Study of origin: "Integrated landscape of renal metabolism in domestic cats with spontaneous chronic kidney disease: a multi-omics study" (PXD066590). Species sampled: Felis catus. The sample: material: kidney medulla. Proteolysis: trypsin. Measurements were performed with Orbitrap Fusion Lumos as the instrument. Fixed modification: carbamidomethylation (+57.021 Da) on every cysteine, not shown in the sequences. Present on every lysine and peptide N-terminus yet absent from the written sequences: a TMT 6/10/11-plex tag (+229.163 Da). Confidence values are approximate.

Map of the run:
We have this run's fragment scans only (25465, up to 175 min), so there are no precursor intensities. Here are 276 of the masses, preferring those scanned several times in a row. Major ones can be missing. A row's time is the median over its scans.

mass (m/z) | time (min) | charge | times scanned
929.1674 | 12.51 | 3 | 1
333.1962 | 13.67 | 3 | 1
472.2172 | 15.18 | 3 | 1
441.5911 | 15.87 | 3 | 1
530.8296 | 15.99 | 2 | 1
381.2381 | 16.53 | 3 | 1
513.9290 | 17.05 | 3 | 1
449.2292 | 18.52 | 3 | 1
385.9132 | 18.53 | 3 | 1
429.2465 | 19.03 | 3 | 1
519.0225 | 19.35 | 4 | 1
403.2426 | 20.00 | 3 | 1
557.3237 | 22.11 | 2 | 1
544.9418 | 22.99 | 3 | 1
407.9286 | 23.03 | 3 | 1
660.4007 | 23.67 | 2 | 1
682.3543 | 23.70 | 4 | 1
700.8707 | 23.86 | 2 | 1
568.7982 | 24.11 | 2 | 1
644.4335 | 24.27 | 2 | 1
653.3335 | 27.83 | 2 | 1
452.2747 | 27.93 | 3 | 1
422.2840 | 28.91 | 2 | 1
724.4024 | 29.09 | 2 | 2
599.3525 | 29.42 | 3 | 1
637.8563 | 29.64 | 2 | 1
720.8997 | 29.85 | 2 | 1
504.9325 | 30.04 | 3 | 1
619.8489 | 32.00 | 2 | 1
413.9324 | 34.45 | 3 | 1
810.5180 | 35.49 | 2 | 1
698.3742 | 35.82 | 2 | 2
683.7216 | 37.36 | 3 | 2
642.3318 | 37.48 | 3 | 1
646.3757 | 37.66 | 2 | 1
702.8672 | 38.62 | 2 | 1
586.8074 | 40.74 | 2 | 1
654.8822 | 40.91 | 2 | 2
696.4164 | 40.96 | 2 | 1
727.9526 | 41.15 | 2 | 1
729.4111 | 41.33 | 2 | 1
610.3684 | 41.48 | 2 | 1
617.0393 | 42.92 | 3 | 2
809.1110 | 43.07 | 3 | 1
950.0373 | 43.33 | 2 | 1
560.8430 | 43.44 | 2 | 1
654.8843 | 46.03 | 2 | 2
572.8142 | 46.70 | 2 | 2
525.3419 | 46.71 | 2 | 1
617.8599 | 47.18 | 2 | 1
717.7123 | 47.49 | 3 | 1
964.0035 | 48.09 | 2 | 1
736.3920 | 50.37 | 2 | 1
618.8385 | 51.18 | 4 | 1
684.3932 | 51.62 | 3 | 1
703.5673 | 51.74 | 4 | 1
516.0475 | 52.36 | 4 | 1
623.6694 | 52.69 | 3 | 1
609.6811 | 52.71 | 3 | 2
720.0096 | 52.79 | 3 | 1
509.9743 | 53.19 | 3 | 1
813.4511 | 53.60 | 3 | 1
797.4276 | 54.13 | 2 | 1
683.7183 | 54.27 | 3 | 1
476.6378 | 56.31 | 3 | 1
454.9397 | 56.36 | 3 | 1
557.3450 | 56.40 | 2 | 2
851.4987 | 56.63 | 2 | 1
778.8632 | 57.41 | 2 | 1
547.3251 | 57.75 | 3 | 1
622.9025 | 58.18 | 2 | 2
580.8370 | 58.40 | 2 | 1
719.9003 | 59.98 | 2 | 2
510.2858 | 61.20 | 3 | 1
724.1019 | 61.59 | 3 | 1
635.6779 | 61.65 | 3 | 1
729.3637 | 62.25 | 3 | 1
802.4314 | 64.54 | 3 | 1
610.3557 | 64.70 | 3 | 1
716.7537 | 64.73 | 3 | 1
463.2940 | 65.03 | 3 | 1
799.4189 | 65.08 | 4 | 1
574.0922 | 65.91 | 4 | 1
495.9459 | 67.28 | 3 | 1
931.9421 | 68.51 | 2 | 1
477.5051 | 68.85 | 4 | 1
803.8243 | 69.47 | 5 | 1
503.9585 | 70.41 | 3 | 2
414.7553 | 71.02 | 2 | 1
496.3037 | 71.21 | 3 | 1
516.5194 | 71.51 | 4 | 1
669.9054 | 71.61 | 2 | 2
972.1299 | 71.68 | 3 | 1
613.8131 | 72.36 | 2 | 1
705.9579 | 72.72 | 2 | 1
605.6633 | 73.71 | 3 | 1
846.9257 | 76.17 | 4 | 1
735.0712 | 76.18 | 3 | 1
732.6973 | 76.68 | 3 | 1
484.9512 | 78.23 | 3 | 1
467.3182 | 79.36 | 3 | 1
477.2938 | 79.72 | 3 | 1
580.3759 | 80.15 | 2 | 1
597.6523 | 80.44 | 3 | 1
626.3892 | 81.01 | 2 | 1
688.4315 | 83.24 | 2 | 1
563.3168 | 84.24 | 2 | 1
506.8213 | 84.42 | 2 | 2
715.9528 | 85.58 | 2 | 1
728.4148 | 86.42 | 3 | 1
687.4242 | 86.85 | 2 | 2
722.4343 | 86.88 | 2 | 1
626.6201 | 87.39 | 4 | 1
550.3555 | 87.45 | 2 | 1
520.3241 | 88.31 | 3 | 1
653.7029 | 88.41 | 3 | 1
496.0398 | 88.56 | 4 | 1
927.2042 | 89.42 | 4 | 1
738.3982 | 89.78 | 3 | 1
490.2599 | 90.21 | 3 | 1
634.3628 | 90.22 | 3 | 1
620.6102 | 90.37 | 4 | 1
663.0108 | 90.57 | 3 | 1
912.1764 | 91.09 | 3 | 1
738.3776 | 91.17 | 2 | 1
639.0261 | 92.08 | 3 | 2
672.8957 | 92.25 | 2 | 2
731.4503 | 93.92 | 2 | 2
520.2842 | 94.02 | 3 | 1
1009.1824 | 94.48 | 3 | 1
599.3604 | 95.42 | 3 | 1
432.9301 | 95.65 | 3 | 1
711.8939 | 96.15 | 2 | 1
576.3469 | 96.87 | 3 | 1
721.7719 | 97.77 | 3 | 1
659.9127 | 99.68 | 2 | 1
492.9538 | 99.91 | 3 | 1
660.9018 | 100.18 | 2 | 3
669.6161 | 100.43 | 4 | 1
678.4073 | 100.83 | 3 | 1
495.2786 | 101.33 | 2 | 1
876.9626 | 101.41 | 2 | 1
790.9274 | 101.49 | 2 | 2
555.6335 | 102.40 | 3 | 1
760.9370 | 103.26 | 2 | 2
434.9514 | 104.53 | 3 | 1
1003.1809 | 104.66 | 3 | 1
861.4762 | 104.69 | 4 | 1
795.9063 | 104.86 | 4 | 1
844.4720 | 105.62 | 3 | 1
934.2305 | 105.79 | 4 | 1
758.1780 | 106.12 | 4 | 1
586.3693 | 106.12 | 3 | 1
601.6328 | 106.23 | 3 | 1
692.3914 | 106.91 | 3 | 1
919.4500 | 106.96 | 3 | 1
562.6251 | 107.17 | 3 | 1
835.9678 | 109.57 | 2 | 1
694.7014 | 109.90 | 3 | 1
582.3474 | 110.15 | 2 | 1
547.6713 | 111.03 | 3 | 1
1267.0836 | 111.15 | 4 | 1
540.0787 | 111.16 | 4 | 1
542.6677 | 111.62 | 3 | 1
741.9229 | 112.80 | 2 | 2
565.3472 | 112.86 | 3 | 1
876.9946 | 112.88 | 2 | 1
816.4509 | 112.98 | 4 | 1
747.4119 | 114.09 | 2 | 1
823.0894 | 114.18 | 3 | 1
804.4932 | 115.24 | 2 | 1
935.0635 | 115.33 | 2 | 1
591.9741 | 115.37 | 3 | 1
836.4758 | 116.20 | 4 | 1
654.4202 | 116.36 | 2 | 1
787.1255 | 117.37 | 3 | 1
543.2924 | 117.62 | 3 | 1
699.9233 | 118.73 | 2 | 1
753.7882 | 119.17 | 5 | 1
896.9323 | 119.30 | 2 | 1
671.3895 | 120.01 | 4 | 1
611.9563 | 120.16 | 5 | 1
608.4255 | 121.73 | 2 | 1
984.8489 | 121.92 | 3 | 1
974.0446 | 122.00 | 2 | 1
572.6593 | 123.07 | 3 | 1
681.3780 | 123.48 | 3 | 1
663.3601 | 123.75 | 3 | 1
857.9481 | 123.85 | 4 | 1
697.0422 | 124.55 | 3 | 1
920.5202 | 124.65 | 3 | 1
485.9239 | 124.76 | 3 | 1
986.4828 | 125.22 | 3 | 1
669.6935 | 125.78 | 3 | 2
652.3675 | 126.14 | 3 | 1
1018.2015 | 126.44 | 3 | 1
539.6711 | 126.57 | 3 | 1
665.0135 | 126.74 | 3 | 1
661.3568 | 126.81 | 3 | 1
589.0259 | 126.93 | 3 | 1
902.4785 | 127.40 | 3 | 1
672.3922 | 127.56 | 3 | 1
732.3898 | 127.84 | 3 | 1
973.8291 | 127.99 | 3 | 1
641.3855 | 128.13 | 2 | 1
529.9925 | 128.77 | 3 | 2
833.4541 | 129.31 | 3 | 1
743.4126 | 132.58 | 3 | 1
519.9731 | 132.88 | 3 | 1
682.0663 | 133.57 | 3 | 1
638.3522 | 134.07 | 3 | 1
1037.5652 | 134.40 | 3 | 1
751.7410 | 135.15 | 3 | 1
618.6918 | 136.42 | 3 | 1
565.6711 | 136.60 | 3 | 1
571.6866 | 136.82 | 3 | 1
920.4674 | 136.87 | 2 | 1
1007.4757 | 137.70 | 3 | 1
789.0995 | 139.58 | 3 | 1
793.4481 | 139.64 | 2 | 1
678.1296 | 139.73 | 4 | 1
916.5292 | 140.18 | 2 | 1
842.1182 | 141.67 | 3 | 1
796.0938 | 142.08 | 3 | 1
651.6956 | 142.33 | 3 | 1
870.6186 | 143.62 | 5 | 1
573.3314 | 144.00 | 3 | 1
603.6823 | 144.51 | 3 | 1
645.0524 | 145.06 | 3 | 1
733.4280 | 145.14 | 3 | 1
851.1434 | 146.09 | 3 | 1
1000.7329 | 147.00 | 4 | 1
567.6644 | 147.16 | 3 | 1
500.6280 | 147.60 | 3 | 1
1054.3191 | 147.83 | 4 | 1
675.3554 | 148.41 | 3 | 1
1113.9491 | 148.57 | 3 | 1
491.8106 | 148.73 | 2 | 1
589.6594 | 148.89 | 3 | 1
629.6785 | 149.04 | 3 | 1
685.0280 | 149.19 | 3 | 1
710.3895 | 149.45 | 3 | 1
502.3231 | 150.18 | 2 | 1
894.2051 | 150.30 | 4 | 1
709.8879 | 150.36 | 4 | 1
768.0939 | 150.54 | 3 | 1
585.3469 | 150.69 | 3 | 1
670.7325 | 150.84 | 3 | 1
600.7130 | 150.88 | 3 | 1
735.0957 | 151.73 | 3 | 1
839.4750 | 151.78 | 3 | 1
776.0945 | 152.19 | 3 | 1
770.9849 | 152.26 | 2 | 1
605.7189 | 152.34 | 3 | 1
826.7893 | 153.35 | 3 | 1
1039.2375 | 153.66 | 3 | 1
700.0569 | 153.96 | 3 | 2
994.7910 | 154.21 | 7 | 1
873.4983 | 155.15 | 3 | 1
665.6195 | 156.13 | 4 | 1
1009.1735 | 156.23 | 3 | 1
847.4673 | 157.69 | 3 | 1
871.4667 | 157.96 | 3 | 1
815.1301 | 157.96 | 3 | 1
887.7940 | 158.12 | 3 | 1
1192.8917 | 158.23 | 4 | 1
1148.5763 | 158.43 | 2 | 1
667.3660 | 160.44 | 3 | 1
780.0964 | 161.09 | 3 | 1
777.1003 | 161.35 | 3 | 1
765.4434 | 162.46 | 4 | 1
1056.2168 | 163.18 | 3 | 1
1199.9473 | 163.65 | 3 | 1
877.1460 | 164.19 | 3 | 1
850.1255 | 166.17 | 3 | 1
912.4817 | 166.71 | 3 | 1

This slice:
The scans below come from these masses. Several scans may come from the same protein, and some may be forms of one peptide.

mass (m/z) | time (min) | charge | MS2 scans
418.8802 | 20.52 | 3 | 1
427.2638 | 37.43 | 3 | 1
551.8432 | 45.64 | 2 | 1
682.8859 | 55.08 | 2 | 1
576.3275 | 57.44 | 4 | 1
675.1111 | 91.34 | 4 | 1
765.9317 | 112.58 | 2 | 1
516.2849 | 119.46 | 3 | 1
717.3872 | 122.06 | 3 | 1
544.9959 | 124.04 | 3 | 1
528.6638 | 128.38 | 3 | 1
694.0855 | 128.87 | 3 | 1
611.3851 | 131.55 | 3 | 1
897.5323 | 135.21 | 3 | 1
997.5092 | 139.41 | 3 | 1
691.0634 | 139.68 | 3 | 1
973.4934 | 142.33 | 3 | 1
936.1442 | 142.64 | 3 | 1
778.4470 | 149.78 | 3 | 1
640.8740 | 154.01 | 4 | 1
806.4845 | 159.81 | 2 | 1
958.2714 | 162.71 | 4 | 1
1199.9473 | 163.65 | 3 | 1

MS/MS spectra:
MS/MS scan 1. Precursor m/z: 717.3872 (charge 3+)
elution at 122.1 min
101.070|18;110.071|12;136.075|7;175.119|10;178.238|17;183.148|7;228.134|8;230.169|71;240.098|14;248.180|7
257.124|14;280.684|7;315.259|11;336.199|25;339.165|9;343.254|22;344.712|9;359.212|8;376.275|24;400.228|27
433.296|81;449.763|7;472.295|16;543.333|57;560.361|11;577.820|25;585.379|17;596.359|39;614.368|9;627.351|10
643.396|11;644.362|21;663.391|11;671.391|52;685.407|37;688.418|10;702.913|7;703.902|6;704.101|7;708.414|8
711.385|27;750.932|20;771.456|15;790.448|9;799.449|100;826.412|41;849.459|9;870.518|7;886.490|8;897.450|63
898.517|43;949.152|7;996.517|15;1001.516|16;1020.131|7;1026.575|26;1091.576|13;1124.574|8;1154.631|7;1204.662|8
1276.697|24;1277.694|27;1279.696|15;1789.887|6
Explained peaks:
101.070 → immonium Q
136.075 → immonium Y
228.134 → int(QV)
230.169 → tag ion
257.124 → int(QQ)
359.212 → b1+
376.275 → y1+
433.296 → y2+
472.295 → b2+
543.333 → b3+
596.359 → y3+
643.396 → a4+
671.391 → b4+
711.385 → y4+
771.456 → a5+
799.449 → b5+
826.412 → y5+
870.518 → a6+
897.450 → y6+
898.517 → b6+
996.517 → y7+
1026.575 → b7+
1124.574 → y8+
1154.631 → b8+
First choice: ELAQQVQQVADDYGK (0.99)

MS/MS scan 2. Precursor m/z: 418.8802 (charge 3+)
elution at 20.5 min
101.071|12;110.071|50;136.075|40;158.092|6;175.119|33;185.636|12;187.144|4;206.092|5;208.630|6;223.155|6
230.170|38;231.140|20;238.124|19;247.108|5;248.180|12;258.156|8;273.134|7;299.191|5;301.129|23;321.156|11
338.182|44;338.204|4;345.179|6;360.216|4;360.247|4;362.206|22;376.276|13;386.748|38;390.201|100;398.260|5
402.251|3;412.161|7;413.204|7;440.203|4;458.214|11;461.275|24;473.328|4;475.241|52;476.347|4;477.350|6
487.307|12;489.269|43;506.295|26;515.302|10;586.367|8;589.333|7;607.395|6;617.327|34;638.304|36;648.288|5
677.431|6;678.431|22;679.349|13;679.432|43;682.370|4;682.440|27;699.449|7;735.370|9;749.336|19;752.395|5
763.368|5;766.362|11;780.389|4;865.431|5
Explained peaks:
101.071 → immonium Q
110.071 → immonium H
136.075 → immonium Y
158.092 → y1-NH3+
175.119 → y1+
230.170 → tag ion
238.124 → y3++
273.134 → int(YH-CO)
301.129 → int(YH)
321.156 → y2-NH3+
338.182 → y2+
362.206 → a1+
390.201 → b1+
413.204 → precursor-NH3+++
458.214 → y3-NH3+
461.275 → a2+
475.241 → y3+
489.269 → b2+
589.333 → a3+
617.327 → b3+
638.304 → y4+
749.336 → y5-NH3+
752.395 → a4+
763.368 → b4-NH3+
766.362 → y5+
780.389 → b4+
865.431 → y6+
First choice: CVQYHYR (0.99)

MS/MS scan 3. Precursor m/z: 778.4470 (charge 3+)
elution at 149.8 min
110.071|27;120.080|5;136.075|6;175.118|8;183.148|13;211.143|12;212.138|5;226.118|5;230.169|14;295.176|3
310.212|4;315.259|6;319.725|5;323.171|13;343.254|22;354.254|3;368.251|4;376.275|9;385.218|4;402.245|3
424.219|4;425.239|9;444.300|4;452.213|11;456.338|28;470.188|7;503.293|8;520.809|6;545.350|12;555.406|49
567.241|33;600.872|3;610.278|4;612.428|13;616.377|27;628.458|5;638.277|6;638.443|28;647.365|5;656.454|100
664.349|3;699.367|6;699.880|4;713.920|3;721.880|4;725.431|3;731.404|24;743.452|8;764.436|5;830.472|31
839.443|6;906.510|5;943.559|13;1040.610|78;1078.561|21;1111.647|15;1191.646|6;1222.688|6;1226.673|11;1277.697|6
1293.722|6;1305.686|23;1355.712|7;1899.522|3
Explained peaks:
175.118 → y1+
183.148 → int(PL-CO)
211.143 → int(PL)
226.118 → int(PQ)
230.169 → tag ion
310.212 → int(PLV)
315.259 → a1+
323.171 → int(PPQ)
343.254 → b1+
385.218 → y3-NH3+
402.245 → y3+
424.219 → int(TPPQ)
425.239 → int(PLVD)
452.213 → int(PPQE)
456.338 → b2+
470.188 → int(PQED)
503.293 → y4+
520.809 → y9++
555.406 → b3+
567.241 → int(PPQED)
616.377 → y5+
628.458 → a4+
638.277 → int(PPQEDA)
638.443 → b4-H2O+
656.454 → b4+
731.404 → y6+
830.472 → y7+
839.443 → y15++
943.559 → y8+
1040.610 → y9+
1111.647 → y10+
1222.688 → b9+
1226.673 → y11+
1293.722 → b10+
1355.712 → y12+
First choice: ILVTPPQEDAPLVDITNIR (0.99)

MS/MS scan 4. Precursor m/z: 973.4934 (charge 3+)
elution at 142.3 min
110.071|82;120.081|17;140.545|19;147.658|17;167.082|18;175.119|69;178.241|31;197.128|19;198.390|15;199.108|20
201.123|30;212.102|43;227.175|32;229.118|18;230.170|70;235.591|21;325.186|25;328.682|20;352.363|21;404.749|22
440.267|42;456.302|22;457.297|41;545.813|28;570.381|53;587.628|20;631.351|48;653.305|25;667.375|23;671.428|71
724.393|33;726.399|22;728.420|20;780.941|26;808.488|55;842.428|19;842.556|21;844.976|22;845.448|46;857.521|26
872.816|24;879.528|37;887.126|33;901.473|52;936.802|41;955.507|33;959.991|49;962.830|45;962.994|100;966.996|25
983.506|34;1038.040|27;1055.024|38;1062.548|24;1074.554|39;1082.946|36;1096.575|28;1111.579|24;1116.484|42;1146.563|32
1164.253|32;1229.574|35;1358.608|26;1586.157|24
Explained peaks:
110.071 → immonium H
175.119 → y1+
230.170 → tag ion
325.186 → int(PNL)
404.749 → b5++
440.267 → b6++
457.297 → b2+
545.813 → b8++
570.381 → b3+
653.305 → y5+
671.428 → b4+
724.393 → b11++
780.941 → b12++
808.488 → b5+
845.448 → b13++
879.528 → b6+
1116.484 → y8+
1229.574 → y9+
1358.608 → y10+
First choice: NIITHAPNLEN[Deamidated]IELYWNSYNNR (0.45); NIITHAPN[Deamidated]LENIELYWNSYNNR (0.25)
The doubt is over which residue is modified.

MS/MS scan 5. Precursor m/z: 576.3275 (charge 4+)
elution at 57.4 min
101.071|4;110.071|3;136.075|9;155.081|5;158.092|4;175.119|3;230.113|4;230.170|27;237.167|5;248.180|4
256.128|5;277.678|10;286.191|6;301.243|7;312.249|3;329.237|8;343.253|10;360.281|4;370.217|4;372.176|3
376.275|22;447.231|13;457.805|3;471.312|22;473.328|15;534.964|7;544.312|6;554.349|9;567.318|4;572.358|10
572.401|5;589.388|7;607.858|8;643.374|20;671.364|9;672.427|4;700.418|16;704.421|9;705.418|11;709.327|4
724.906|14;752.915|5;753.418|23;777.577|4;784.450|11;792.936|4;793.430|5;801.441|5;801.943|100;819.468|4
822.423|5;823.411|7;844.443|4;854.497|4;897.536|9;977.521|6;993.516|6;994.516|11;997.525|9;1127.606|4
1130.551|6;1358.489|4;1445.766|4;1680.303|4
Explained peaks:
101.071 → immonium Q
136.075 → immonium Y
155.081 → int(PG)
230.113 → int(QT)
230.170 → tag ion
237.167 → y2++
343.253 → b1+
376.275 → y1+
471.312 → b2+
473.328 → y2+
534.964 → y13+++
554.349 → b3-H2O+
572.358 → b3+
607.858 → y9++
643.374 → y10++
672.427 → a4+
700.418 → b4+
724.906 → y11++
753.418 → y12++
792.936 → y13-H2O++
793.430 → y13-NH3++
801.943 → y13++
844.443 → b13++
854.497 → b6+
First choice: IQTQPGYANTLRDAAPK (0.99)

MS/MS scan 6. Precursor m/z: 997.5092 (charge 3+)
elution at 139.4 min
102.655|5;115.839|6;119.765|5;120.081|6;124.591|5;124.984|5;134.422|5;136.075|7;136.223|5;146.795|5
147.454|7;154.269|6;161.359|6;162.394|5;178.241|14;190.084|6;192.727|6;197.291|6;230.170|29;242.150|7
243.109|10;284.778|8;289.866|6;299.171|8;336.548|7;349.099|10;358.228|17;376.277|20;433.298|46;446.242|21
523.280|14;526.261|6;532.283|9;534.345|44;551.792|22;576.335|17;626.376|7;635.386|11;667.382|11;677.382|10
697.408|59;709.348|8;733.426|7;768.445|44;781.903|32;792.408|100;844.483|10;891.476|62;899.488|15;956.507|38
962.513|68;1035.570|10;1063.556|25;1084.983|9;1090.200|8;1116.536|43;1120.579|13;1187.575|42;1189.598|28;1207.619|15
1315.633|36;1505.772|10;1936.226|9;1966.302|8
Explained peaks:
120.081 → immonium F
136.075 → immonium Y
230.170 → tag ion
242.150 → int(LGA)
243.109 → int(GQG)
299.171 → int(LGQ)
349.099 → int(CGM)
358.228 → b1+
376.277 → y1+
433.298 → y2+
534.345 → y3+
576.335 → b3+
677.382 → b4+
697.408 → y4+
768.445 → y5+
792.408 → b5+
891.476 → b6+
899.488 → y6+
956.507 → y7+
962.513 → b7+
1035.570 → a8+
1063.556 → b8+
1116.536 → y8+
1120.579 → b9+
1187.575 → y9+
1189.598 → b10-H2O+
1207.619 → b10+
1315.633 → y11+
1505.772 → b13+
First choice: QAFTDVATGSLGQGLGAACGMAYTGK (0.99)

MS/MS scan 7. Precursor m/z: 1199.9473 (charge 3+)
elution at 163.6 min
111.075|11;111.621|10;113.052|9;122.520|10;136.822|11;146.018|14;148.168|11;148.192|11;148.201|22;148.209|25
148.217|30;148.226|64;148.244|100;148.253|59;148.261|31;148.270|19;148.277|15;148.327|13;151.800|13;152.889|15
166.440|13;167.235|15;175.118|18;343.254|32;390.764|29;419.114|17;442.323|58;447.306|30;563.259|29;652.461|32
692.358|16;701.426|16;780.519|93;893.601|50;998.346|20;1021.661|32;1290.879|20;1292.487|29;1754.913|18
Explained peaks:
175.118 → y1+
343.254 → b1+
442.323 → b2+
563.259 → y4+
652.461 → b4+
780.519 → b5+
893.601 → b6+
998.346 → y7+
1021.661 → b7+
1292.487 → y9+
First choice: LVPLQIQLTTLGNLTPSSTVFFCCDMQER (0.90)

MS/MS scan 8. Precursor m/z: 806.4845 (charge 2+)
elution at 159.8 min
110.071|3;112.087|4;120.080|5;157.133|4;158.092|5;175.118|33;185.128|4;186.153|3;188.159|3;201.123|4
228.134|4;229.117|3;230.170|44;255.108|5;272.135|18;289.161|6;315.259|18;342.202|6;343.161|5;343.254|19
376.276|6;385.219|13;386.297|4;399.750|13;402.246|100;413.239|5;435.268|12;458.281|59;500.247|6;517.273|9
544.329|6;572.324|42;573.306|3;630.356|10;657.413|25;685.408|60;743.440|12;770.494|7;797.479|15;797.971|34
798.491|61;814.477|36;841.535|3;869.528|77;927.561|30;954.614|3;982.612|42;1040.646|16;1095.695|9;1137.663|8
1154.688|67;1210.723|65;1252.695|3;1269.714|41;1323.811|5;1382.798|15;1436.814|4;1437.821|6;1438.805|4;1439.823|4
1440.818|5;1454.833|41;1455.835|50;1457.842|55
Explained peaks:
112.087 → immonium R-NH3
157.133 → int(IA-CO)
158.092 → y1-NH3+
175.118 → y1+
185.128 → int(IA)
201.123 → int(LD-CO)
228.134 → int(NL)
229.117 → int(LD)
230.170 → tag ion
272.135 → y2-NH3+
289.161 → y2+
315.259 → a1+
342.202 → int(ILD)
343.161 → int(DNL)
343.254 → b1+
385.219 → y3-NH3+
402.246 → y3+
413.239 → int(AILD)
458.281 → b2+
500.247 → y4-NH3+
517.273 → y4+
544.329 → a3+
572.324 → b3+
630.356 → y5+
657.413 → a4+
685.408 → b4+
743.440 → y6+
770.494 → a5+
797.479 → precursor-H2O++
797.971 → precursor-NH3++
798.491 → b5+
814.477 → y7+
841.535 → a6+
869.528 → b6+
927.561 → y8+
954.614 → a7+
982.612 → b7+
1040.646 → y9+
1095.695 → b8+
1137.663 → y10-NH3+
1154.688 → y10+
1210.723 → b9+
1252.695 → y11-NH3+
1269.714 → y11+
1323.811 → b10+
First choice: LDNLIAILDINR (0.99)

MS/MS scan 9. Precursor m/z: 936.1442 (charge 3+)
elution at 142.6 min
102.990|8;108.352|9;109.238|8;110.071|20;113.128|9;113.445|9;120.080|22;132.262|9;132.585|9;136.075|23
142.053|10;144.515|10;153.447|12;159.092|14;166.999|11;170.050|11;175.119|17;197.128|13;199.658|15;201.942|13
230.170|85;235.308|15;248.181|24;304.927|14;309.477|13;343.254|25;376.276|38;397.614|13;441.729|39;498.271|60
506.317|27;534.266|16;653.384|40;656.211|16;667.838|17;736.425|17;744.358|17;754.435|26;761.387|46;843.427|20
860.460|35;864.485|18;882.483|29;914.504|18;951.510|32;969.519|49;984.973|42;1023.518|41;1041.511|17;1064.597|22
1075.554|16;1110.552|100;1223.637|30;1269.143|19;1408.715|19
Explained peaks:
120.080 → immonium F
136.075 → immonium Y
175.119 → y1+
230.170 → tag ion
343.254 → b1+
506.317 → b2+
534.266 → y5+
653.384 → b3+
667.838 → y12-NH3++
736.425 → b4-H2O+
744.358 → y7-NH3+
754.435 → b4+
761.387 → y7+
843.427 → y8-NH3+
860.460 → y8+
864.485 → b5-H2O+
882.483 → b5+
951.510 → b6-H2O+
969.519 → b6+
1023.518 → y9+
1064.597 → b7-H2O+
1110.552 → y10+
1223.637 → y11+
1408.715 → y13+
First choice: IYFTQSLGSGN[Deamidated]GQISYVNLNSGTR (0.90)

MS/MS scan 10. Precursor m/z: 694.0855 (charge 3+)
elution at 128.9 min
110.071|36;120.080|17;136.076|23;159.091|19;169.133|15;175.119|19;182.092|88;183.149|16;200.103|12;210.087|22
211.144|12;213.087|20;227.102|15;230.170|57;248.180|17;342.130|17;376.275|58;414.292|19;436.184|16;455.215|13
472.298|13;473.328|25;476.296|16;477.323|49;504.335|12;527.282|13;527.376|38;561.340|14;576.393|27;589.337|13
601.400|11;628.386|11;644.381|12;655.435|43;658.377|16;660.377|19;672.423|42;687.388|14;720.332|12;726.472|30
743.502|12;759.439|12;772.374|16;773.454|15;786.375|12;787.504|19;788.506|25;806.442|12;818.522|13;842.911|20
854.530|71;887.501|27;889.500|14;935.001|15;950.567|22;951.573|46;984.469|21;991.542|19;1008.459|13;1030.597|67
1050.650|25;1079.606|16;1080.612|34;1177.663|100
Explained peaks:
230.170 → tag ion
342.130 → int(PDE)
376.275 → y1+
414.292 → b2+
455.215 → int(PDEL)
477.323 → y2+
527.376 → b3+
576.393 → y3+
655.435 → b4+
726.472 → b5+
818.522 → y5+
854.530 → b6+
1030.597 → y7+
1050.650 → b8+
First choice: LALQAQPVPDELVTK (0.99)

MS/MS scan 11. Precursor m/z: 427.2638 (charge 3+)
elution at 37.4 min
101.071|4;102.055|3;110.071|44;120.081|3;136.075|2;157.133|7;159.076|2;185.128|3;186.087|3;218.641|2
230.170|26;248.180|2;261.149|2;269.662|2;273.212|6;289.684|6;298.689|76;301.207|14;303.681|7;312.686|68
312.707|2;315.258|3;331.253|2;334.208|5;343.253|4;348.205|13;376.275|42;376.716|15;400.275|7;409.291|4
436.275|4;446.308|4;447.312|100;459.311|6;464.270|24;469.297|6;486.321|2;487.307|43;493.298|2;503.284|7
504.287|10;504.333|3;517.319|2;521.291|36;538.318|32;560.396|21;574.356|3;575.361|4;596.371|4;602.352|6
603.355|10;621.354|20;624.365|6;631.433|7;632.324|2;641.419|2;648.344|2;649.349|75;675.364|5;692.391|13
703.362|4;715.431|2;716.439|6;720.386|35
Explained peaks:
101.071 → immonium Q
136.075 → immonium Y
157.133 → int(AL-CO)
185.128 → int(AL)
186.087 → int(GQ)
230.170 → tag ion
273.212 → a1+
301.207 → b1+
376.275 → y1+
436.275 → a2+
447.312 → y2+
464.270 → b2+
493.298 → a3+
503.284 → b3-H2O+
521.291 → b3+
560.396 → y3+
621.354 → a4+
631.433 → y4+
632.324 → b4-NH3+
649.349 → b4+
692.391 → a5+
703.362 → b5-NH3+
720.386 → b5+
First choice: AYGQALAK (0.99)

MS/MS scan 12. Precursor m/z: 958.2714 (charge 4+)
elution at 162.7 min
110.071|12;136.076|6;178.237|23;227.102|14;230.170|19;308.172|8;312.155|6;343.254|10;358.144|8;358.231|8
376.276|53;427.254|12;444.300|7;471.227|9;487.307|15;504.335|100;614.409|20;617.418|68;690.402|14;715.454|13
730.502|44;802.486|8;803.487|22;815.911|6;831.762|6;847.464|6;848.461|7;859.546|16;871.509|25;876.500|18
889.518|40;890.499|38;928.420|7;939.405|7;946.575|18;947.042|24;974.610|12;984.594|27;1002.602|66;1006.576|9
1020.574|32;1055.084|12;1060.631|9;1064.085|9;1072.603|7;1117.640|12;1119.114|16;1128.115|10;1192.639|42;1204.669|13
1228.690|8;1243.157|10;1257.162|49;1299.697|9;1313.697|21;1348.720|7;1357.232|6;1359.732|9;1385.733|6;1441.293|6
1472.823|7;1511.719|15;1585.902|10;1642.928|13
Explained peaks:
110.071 → immonium H
227.102 → int(PE)
230.170 → tag ion
308.172 → int(LGH)
343.254 → b1+
358.144 → int(PEM)
376.276 → y1+
444.300 → b2+
471.227 → int(IPEM)
487.307 → y2-NH3+
504.335 → y2+
614.409 → b4+
617.418 → y3+
715.454 → b5+
730.502 → y4+
802.486 → b6+
859.546 → y5+
871.509 → b7-H2O+
889.518 → b7+
890.499 → b15++
946.575 → y6+
947.042 → b16++
974.610 → a8+
984.594 → b8-H2O+
1002.602 → b8+
1020.574 → b17++
1055.084 → b18-H2O++
1060.631 → y7+
1064.085 → b18++
1117.640 → y8+
1119.114 → b19-H2O++
1128.115 → b19++
1192.639 → b20++
1204.669 → y9+
1228.690 → b10+
1257.162 → b21++
1313.697 → b22++
1348.720 → b23-NH3++
1357.232 → b23++
1359.732 → b11+
1385.733 → b24++
1472.823 → b12+
1585.902 → b13+
1642.928 → b14+
First choice: LTGLTSSIPEMILGHLFSQEELSGNSELIQK (0.99)

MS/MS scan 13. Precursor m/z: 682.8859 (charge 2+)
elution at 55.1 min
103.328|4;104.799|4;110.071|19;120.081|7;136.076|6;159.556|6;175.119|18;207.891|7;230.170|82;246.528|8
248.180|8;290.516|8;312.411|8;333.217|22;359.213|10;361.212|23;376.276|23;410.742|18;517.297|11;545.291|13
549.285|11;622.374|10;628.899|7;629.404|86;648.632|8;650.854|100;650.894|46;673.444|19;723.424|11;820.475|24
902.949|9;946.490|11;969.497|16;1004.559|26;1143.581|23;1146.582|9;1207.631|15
Explained peaks:
136.076 → immonium Y
230.170 → tag ion
333.217 → a1+
361.212 → b1+
376.276 → y1+
410.742 → y5++
517.297 → a3+
545.291 → b3+
723.424 → y4+
820.475 → y5+
1004.559 → y7+
First choice: MPSPPSYK (0.90)

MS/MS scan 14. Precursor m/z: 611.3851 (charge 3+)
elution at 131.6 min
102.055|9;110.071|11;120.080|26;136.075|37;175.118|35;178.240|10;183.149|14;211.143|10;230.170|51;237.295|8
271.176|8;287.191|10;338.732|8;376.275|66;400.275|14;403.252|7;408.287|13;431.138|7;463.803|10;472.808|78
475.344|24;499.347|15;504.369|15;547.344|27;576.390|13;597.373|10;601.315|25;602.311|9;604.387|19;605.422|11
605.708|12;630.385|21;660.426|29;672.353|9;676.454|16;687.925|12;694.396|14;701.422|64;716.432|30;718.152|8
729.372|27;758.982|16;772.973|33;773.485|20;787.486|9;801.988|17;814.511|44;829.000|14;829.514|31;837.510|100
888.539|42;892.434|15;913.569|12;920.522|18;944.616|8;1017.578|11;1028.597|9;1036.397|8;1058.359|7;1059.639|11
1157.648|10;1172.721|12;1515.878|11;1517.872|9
Explained peaks:
102.055 → immonium E
120.080 → immonium F
175.118 → y1+
230.170 → tag ion
271.176 → y2-NH3+
287.191 → b1+
400.275 → b2+
408.287 → y5++
463.803 → y6-H2O++
472.808 → y6++
547.344 → b3+
605.708 → precursor-NH3+++
660.426 → b4+
687.925 → b8++
716.432 → b9++
772.973 → b10++
773.485 → y11++
829.514 → b11++
888.539 → b6+
944.616 → y6+
1017.578 → b7+
1059.639 → y7+
1172.721 → y8+
First choice: GLFIIDEKGILR (0.99)

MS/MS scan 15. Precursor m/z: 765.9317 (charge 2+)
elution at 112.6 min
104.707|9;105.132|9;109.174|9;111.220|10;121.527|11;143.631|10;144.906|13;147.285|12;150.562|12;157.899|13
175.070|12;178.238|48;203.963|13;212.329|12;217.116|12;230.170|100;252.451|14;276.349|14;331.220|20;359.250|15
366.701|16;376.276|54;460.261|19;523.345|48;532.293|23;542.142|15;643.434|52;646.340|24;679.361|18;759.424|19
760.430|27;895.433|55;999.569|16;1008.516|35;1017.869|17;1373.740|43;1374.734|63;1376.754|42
Explained peaks:
230.170 → tag ion
359.250 → y1-NH3+
376.276 → y1+
523.345 → y2+
532.293 → b3+
679.361 → b4+
895.433 → b6+
999.569 → y6+
1008.516 → b7+
First choice: NSTFSEIFK (0.99)

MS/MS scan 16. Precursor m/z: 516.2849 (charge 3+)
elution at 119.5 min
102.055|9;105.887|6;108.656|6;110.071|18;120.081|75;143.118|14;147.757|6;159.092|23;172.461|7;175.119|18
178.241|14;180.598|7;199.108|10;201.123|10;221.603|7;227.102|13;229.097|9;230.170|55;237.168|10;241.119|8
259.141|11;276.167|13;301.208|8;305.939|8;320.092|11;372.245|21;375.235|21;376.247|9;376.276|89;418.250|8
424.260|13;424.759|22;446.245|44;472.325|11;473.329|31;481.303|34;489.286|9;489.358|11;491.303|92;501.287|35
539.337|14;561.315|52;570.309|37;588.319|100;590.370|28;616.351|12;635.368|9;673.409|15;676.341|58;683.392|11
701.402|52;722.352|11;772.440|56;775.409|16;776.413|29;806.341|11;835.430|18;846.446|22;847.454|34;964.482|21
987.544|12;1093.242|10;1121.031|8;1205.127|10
Explained peaks:
102.055 → immonium E
159.092 → immonium W
175.119 → y1+
230.170 → tag ion
259.141 → y2-NH3+
276.167 → y2+
301.208 → b1+
372.245 → b2+
375.235 → y3+
501.287 → b3+
561.315 → y4+
570.309 → b4-H2O+
588.319 → b4+
673.409 → a5+
676.341 → y5+
683.392 → b5-H2O+
701.402 → b5+
772.440 → b6+
775.409 → y6+
846.446 → y7+
First choice: AAESLAVDWVTR (0.99)

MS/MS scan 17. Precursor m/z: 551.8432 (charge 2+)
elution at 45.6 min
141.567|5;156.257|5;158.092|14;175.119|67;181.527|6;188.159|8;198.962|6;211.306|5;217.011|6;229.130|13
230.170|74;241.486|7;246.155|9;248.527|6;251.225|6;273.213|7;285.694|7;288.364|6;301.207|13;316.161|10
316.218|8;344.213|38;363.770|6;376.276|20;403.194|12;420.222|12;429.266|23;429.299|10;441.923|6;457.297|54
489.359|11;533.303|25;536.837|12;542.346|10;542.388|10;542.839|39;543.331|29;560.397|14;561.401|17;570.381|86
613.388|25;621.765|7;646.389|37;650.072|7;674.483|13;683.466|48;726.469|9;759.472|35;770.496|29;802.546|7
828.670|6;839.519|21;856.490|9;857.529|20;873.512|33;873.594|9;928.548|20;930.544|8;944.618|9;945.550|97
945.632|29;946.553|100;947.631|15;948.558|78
Explained peaks:
158.092 → y1-NH3+
175.119 → y1+
229.130 → y2-NH3+
230.170 → tag ion
246.155 → y2+
316.161 → y3-NH3+
316.218 → a1+
344.213 → b1+
403.194 → y4-NH3+
420.222 → y4+
429.299 → a2+
457.297 → b2+
533.303 → y5+
542.388 → a3+
542.839 → precursor-H2O++
543.331 → precursor-NH3++
570.381 → b3+
646.389 → y6+
683.466 → b4+
759.472 → y7+
770.496 → b5+
839.519 → b6-H2O+
857.529 → b6+
First choice: NLILSSAR (0.99)

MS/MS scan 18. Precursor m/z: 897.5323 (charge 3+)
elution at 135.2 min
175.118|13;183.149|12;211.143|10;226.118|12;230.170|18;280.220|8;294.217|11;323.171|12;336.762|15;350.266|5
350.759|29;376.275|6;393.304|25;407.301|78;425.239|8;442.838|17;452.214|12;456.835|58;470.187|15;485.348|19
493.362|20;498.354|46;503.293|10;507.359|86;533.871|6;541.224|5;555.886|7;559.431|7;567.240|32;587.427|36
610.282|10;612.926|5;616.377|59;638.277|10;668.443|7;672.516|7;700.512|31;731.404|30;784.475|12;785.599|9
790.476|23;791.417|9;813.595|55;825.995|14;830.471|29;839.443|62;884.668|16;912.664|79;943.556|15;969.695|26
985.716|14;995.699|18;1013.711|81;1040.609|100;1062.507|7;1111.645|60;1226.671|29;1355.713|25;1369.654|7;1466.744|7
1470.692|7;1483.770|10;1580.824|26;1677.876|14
Compared with scan 3, this peptide measures about 357.26 Da heavier. The peaks in common include scan 3's y6+, y7+, y8+, y9+, y10+, y11+, y12+ and y15++. Moved by the same mass: scan 3's b1+ to 700.512 (b2+ here), b2+ to 813.595 (b3+ here), b3+ to 912.664 (b4+ here), b4+ to 1013.711 (b5+ here).
Explained peaks:
175.118 → y1+
183.149 → int(PL-CO)
211.143 → int(PL)
226.118 → int(PQ)
230.170 → tag ion
294.217 → b1++
323.171 → int(PPQ)
350.759 → b2++
407.301 → b3++
425.239 → int(PLVD)
452.214 → int(PPQE)
456.835 → b4++
470.187 → int(PQED)
498.354 → b5-H2O++
503.293 → y4+
507.359 → b5++
541.224 → int(PQEDA)
555.886 → b6++
559.431 → a1+
567.240 → int(PPQED)
587.427 → b1+
616.377 → y5+
638.277 → int(PPQEDA)
668.443 → b8++
672.516 → a2+
700.512 → b2+
731.404 → y6+
785.599 → a3+
790.476 → b10++
813.595 → b3+
825.995 → b11++
830.471 → y7+
839.443 → y15++
884.668 → a4+
912.664 → b4+
943.556 → y8+
985.716 → a5+
995.699 → b5-H2O+
1013.711 → b5+
1040.609 → y9+
1111.645 → y10+
1226.671 → y11+
1355.713 → y12+
1466.744 → y13-NH3+
1483.770 → y13+
1580.824 → y14+
1677.876 → y15+
First choice: KILVTPPQEDAPLVDITNIR (0.99)

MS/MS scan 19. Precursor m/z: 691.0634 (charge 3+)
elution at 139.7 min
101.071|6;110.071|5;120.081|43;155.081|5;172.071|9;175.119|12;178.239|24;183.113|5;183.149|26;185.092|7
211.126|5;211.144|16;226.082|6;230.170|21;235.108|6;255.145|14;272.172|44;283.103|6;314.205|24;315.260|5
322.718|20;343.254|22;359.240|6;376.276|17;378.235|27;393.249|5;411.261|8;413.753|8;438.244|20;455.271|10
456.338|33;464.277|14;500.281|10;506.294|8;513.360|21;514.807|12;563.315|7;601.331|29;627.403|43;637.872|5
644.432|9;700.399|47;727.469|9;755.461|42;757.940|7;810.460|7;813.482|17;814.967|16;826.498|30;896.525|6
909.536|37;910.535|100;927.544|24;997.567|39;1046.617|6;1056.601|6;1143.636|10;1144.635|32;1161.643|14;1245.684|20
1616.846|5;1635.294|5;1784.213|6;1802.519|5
Explained peaks:
101.071 → immonium Q
120.081 → immonium F
172.071 → int(GN)
175.119 → y1+
183.149 → int(PI-CO)
185.092 → int(SP)
211.144 → int(PI)
230.170 → tag ion
235.108 → int(FS)
255.145 → y2-NH3+
272.172 → y2+
314.205 → int(IVT)
315.260 → a1+
343.254 → b1+
411.261 → int(PIVT)
456.338 → b2+
500.281 → y4+
513.360 → b3+
601.331 → y5+
627.403 → b4+
700.399 → y6+
727.469 → a5+
755.461 → b5+
813.482 → y7+
826.498 → b6+
909.536 → b7-H2O+
910.535 → y8+
927.544 → b7+
997.567 → y9+
1056.601 → b8-H2O+
1143.636 → b9-H2O+
1144.635 → y10+
1161.643 → b9+
1245.684 → y11+
First choice: LLGNQATFSPIVTVEPR (0.99)

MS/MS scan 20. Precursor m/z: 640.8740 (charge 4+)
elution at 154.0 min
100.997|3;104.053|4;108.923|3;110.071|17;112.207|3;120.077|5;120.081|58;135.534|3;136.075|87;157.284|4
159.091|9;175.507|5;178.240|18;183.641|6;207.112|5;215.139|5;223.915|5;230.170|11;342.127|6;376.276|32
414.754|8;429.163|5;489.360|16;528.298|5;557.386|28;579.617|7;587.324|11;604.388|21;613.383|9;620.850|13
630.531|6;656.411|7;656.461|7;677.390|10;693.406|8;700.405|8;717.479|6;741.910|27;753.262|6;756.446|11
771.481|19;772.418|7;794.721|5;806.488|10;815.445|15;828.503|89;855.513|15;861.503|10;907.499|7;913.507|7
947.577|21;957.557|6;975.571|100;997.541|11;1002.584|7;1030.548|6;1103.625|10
Explained peaks:
110.071 → immonium H
120.081 → immonium F
230.170 → tag ion
376.276 → y1+
489.360 → y2+
604.388 → y3+
620.850 → b9++
677.390 → b10++
717.479 → y4+
741.910 → b11++
815.445 → b12++
861.503 → b6+
913.507 → b14-H2O++
957.557 → b7-NH3+
1103.625 → b8+
First choice: VLFTGNLEHLEFITLDIK (0.99)

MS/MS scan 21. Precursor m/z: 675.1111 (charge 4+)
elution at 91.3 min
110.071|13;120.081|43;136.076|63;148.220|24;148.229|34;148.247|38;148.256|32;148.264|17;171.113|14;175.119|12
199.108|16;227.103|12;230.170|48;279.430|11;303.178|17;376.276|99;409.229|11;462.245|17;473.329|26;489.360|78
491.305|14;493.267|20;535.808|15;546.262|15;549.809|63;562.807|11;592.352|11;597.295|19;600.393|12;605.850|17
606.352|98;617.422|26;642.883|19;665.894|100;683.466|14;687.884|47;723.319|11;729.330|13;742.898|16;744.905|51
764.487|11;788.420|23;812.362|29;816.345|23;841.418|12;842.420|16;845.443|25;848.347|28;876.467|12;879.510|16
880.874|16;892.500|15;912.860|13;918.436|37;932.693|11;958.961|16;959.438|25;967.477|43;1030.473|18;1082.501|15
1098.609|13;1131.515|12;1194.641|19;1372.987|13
Explained peaks:
120.081 → immonium F
136.076 → immonium Y
199.108 → int(PE-CO)
227.103 → int(PE)
230.170 → tag ion
376.276 → y1+
489.360 → y2+
493.267 → b7++
549.809 → b8++
600.393 → y3-NH3+
606.352 → b9++
617.422 → y3+
687.884 → b10++
744.905 → b11++
764.487 → y4+
788.420 → b12++
845.443 → b13++
879.510 → y5+
958.961 → b15-NH3++
967.477 → b15++
1098.609 → b8+
First choice: TSRPENAIIYNSNEDFQIK (0.99)

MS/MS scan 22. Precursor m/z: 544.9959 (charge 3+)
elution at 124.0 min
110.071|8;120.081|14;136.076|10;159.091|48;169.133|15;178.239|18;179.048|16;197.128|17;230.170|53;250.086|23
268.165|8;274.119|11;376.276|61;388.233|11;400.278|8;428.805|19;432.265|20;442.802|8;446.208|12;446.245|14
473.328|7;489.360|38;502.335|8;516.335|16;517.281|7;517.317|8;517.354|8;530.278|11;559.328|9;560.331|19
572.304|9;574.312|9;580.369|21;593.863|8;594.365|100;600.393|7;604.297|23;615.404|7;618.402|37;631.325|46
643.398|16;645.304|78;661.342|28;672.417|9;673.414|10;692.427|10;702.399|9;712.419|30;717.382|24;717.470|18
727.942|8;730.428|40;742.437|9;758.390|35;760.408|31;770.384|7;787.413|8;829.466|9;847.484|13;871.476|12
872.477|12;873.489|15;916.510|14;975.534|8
Explained peaks:
159.091 → immonium W
230.170 → tag ion
376.276 → y1+
400.278 → b2+
489.360 → y2+
600.393 → y3-H2O+
615.404 → a5+
618.402 → y3+
643.398 → b5+
712.419 → b6-H2O+
717.470 → y4+
730.428 → b6+
916.510 → b7+
First choice: AVGSVSWVELK (0.99)

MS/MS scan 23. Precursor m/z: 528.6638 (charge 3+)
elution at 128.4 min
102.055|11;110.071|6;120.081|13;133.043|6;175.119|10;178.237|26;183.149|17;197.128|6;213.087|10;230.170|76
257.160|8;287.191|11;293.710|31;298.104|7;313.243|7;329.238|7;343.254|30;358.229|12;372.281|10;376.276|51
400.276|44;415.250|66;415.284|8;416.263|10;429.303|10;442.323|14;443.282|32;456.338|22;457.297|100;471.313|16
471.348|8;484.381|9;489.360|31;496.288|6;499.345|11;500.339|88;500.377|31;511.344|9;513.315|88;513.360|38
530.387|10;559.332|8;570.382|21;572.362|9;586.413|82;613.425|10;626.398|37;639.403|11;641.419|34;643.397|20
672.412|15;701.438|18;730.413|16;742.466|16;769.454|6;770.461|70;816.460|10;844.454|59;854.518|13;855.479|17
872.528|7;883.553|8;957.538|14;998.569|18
Explained peaks:
102.055 → immonium E
230.170 → tag ion
293.710 → y3++
343.254 → b1+
376.276 → y1+
456.338 → b2+
471.348 → y2-H2O+
489.360 → y2+
513.360 → b3+
586.413 → y3+
613.425 → a4+
641.419 → b4+
701.438 → y4+
742.466 → a5+
770.461 → b5+
883.553 → b6+
998.569 → b7+
First choice: LLGQEIDPLK (0.99)

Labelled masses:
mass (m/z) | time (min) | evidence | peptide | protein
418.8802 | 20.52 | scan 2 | CVQYHYR | LRP2
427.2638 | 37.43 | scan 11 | AYGQALAK | TKT
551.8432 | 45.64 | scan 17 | NLILSSAR | TKT
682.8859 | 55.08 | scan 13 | MPSPPSYK | TKT
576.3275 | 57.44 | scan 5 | IQTQPGYANTLRDAAPK | SLC25A3
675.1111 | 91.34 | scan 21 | TSRPENAIIYNSNEDFQIK | TKT
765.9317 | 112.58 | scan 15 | NSTFSEIFK | TKT
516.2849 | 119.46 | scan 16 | AAESLAVDWVTR | LRP2
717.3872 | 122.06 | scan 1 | ELAQQVQQVADDYGK | DDX17
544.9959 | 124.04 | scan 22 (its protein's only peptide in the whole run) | AVGSVSWVELK | Chloride channel protein (A0ABI8ANA9) (rests on one peptide)
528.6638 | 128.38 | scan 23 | LLGQEIDPLK | KYAT1
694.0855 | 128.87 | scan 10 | LALQAQPVPDELVTK | ANK1
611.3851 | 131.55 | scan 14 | GLFIIDEKGILR | PRDX1
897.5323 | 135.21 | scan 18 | KILVTPPQEDAPLVDITNIR | TKT
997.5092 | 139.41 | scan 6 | QAFTDVATGSLGQGLGAACGMAYTGK | TKT
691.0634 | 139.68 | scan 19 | LLGNQATFSPIVTVEPR | ANK1
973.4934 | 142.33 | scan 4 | NIITHAPNLEN[Deamidated]IELYWNSYNNR (only a guess) | NDRG2, if the peptide is right
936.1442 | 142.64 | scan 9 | IYFTQSLGSGN[Deamidated]GQISYVNLNSGTR | LRP2
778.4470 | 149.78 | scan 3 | ILVTPPQEDAPLVDITNIR | TKT
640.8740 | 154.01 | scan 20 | VLFTGNLEHLEFITLDIK | LRP2
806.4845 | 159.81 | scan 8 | LDNLIAILDINR | TKT
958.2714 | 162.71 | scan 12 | LTGLTSSIPEMILGHLFSQEELSGNSELIQK | NDRG2
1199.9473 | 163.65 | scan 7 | LVPLQIQLTTLGNLTPSSTVFFCCDMQER | ISOC1

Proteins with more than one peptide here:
- Scans 2, 9, 16 and 20: 4 peptides of EGF-like domain-containing protein (LRP2, A0ABI8A380). These scans cover residues 1915-1932, 2434-2457, 2753-2759 and 3271-3282 of its 4651 residues.
- Scans 3, 6, 8, 11, 13, 15, 17, 18 and 21: 9 peptides of Transketolase (TKT, A0ABI7YVR3). These scans cover residues 115-140, 238-249, 346-373, 383-390, 407-415, 535-553 and 606-613 of its 686 residues.
- Scans 10 and 19: 2 peptides of Ankyrin 1 (ANK1, A0ABI8A0S6). These scans cover residues 1146-1177 of its 1947 residues.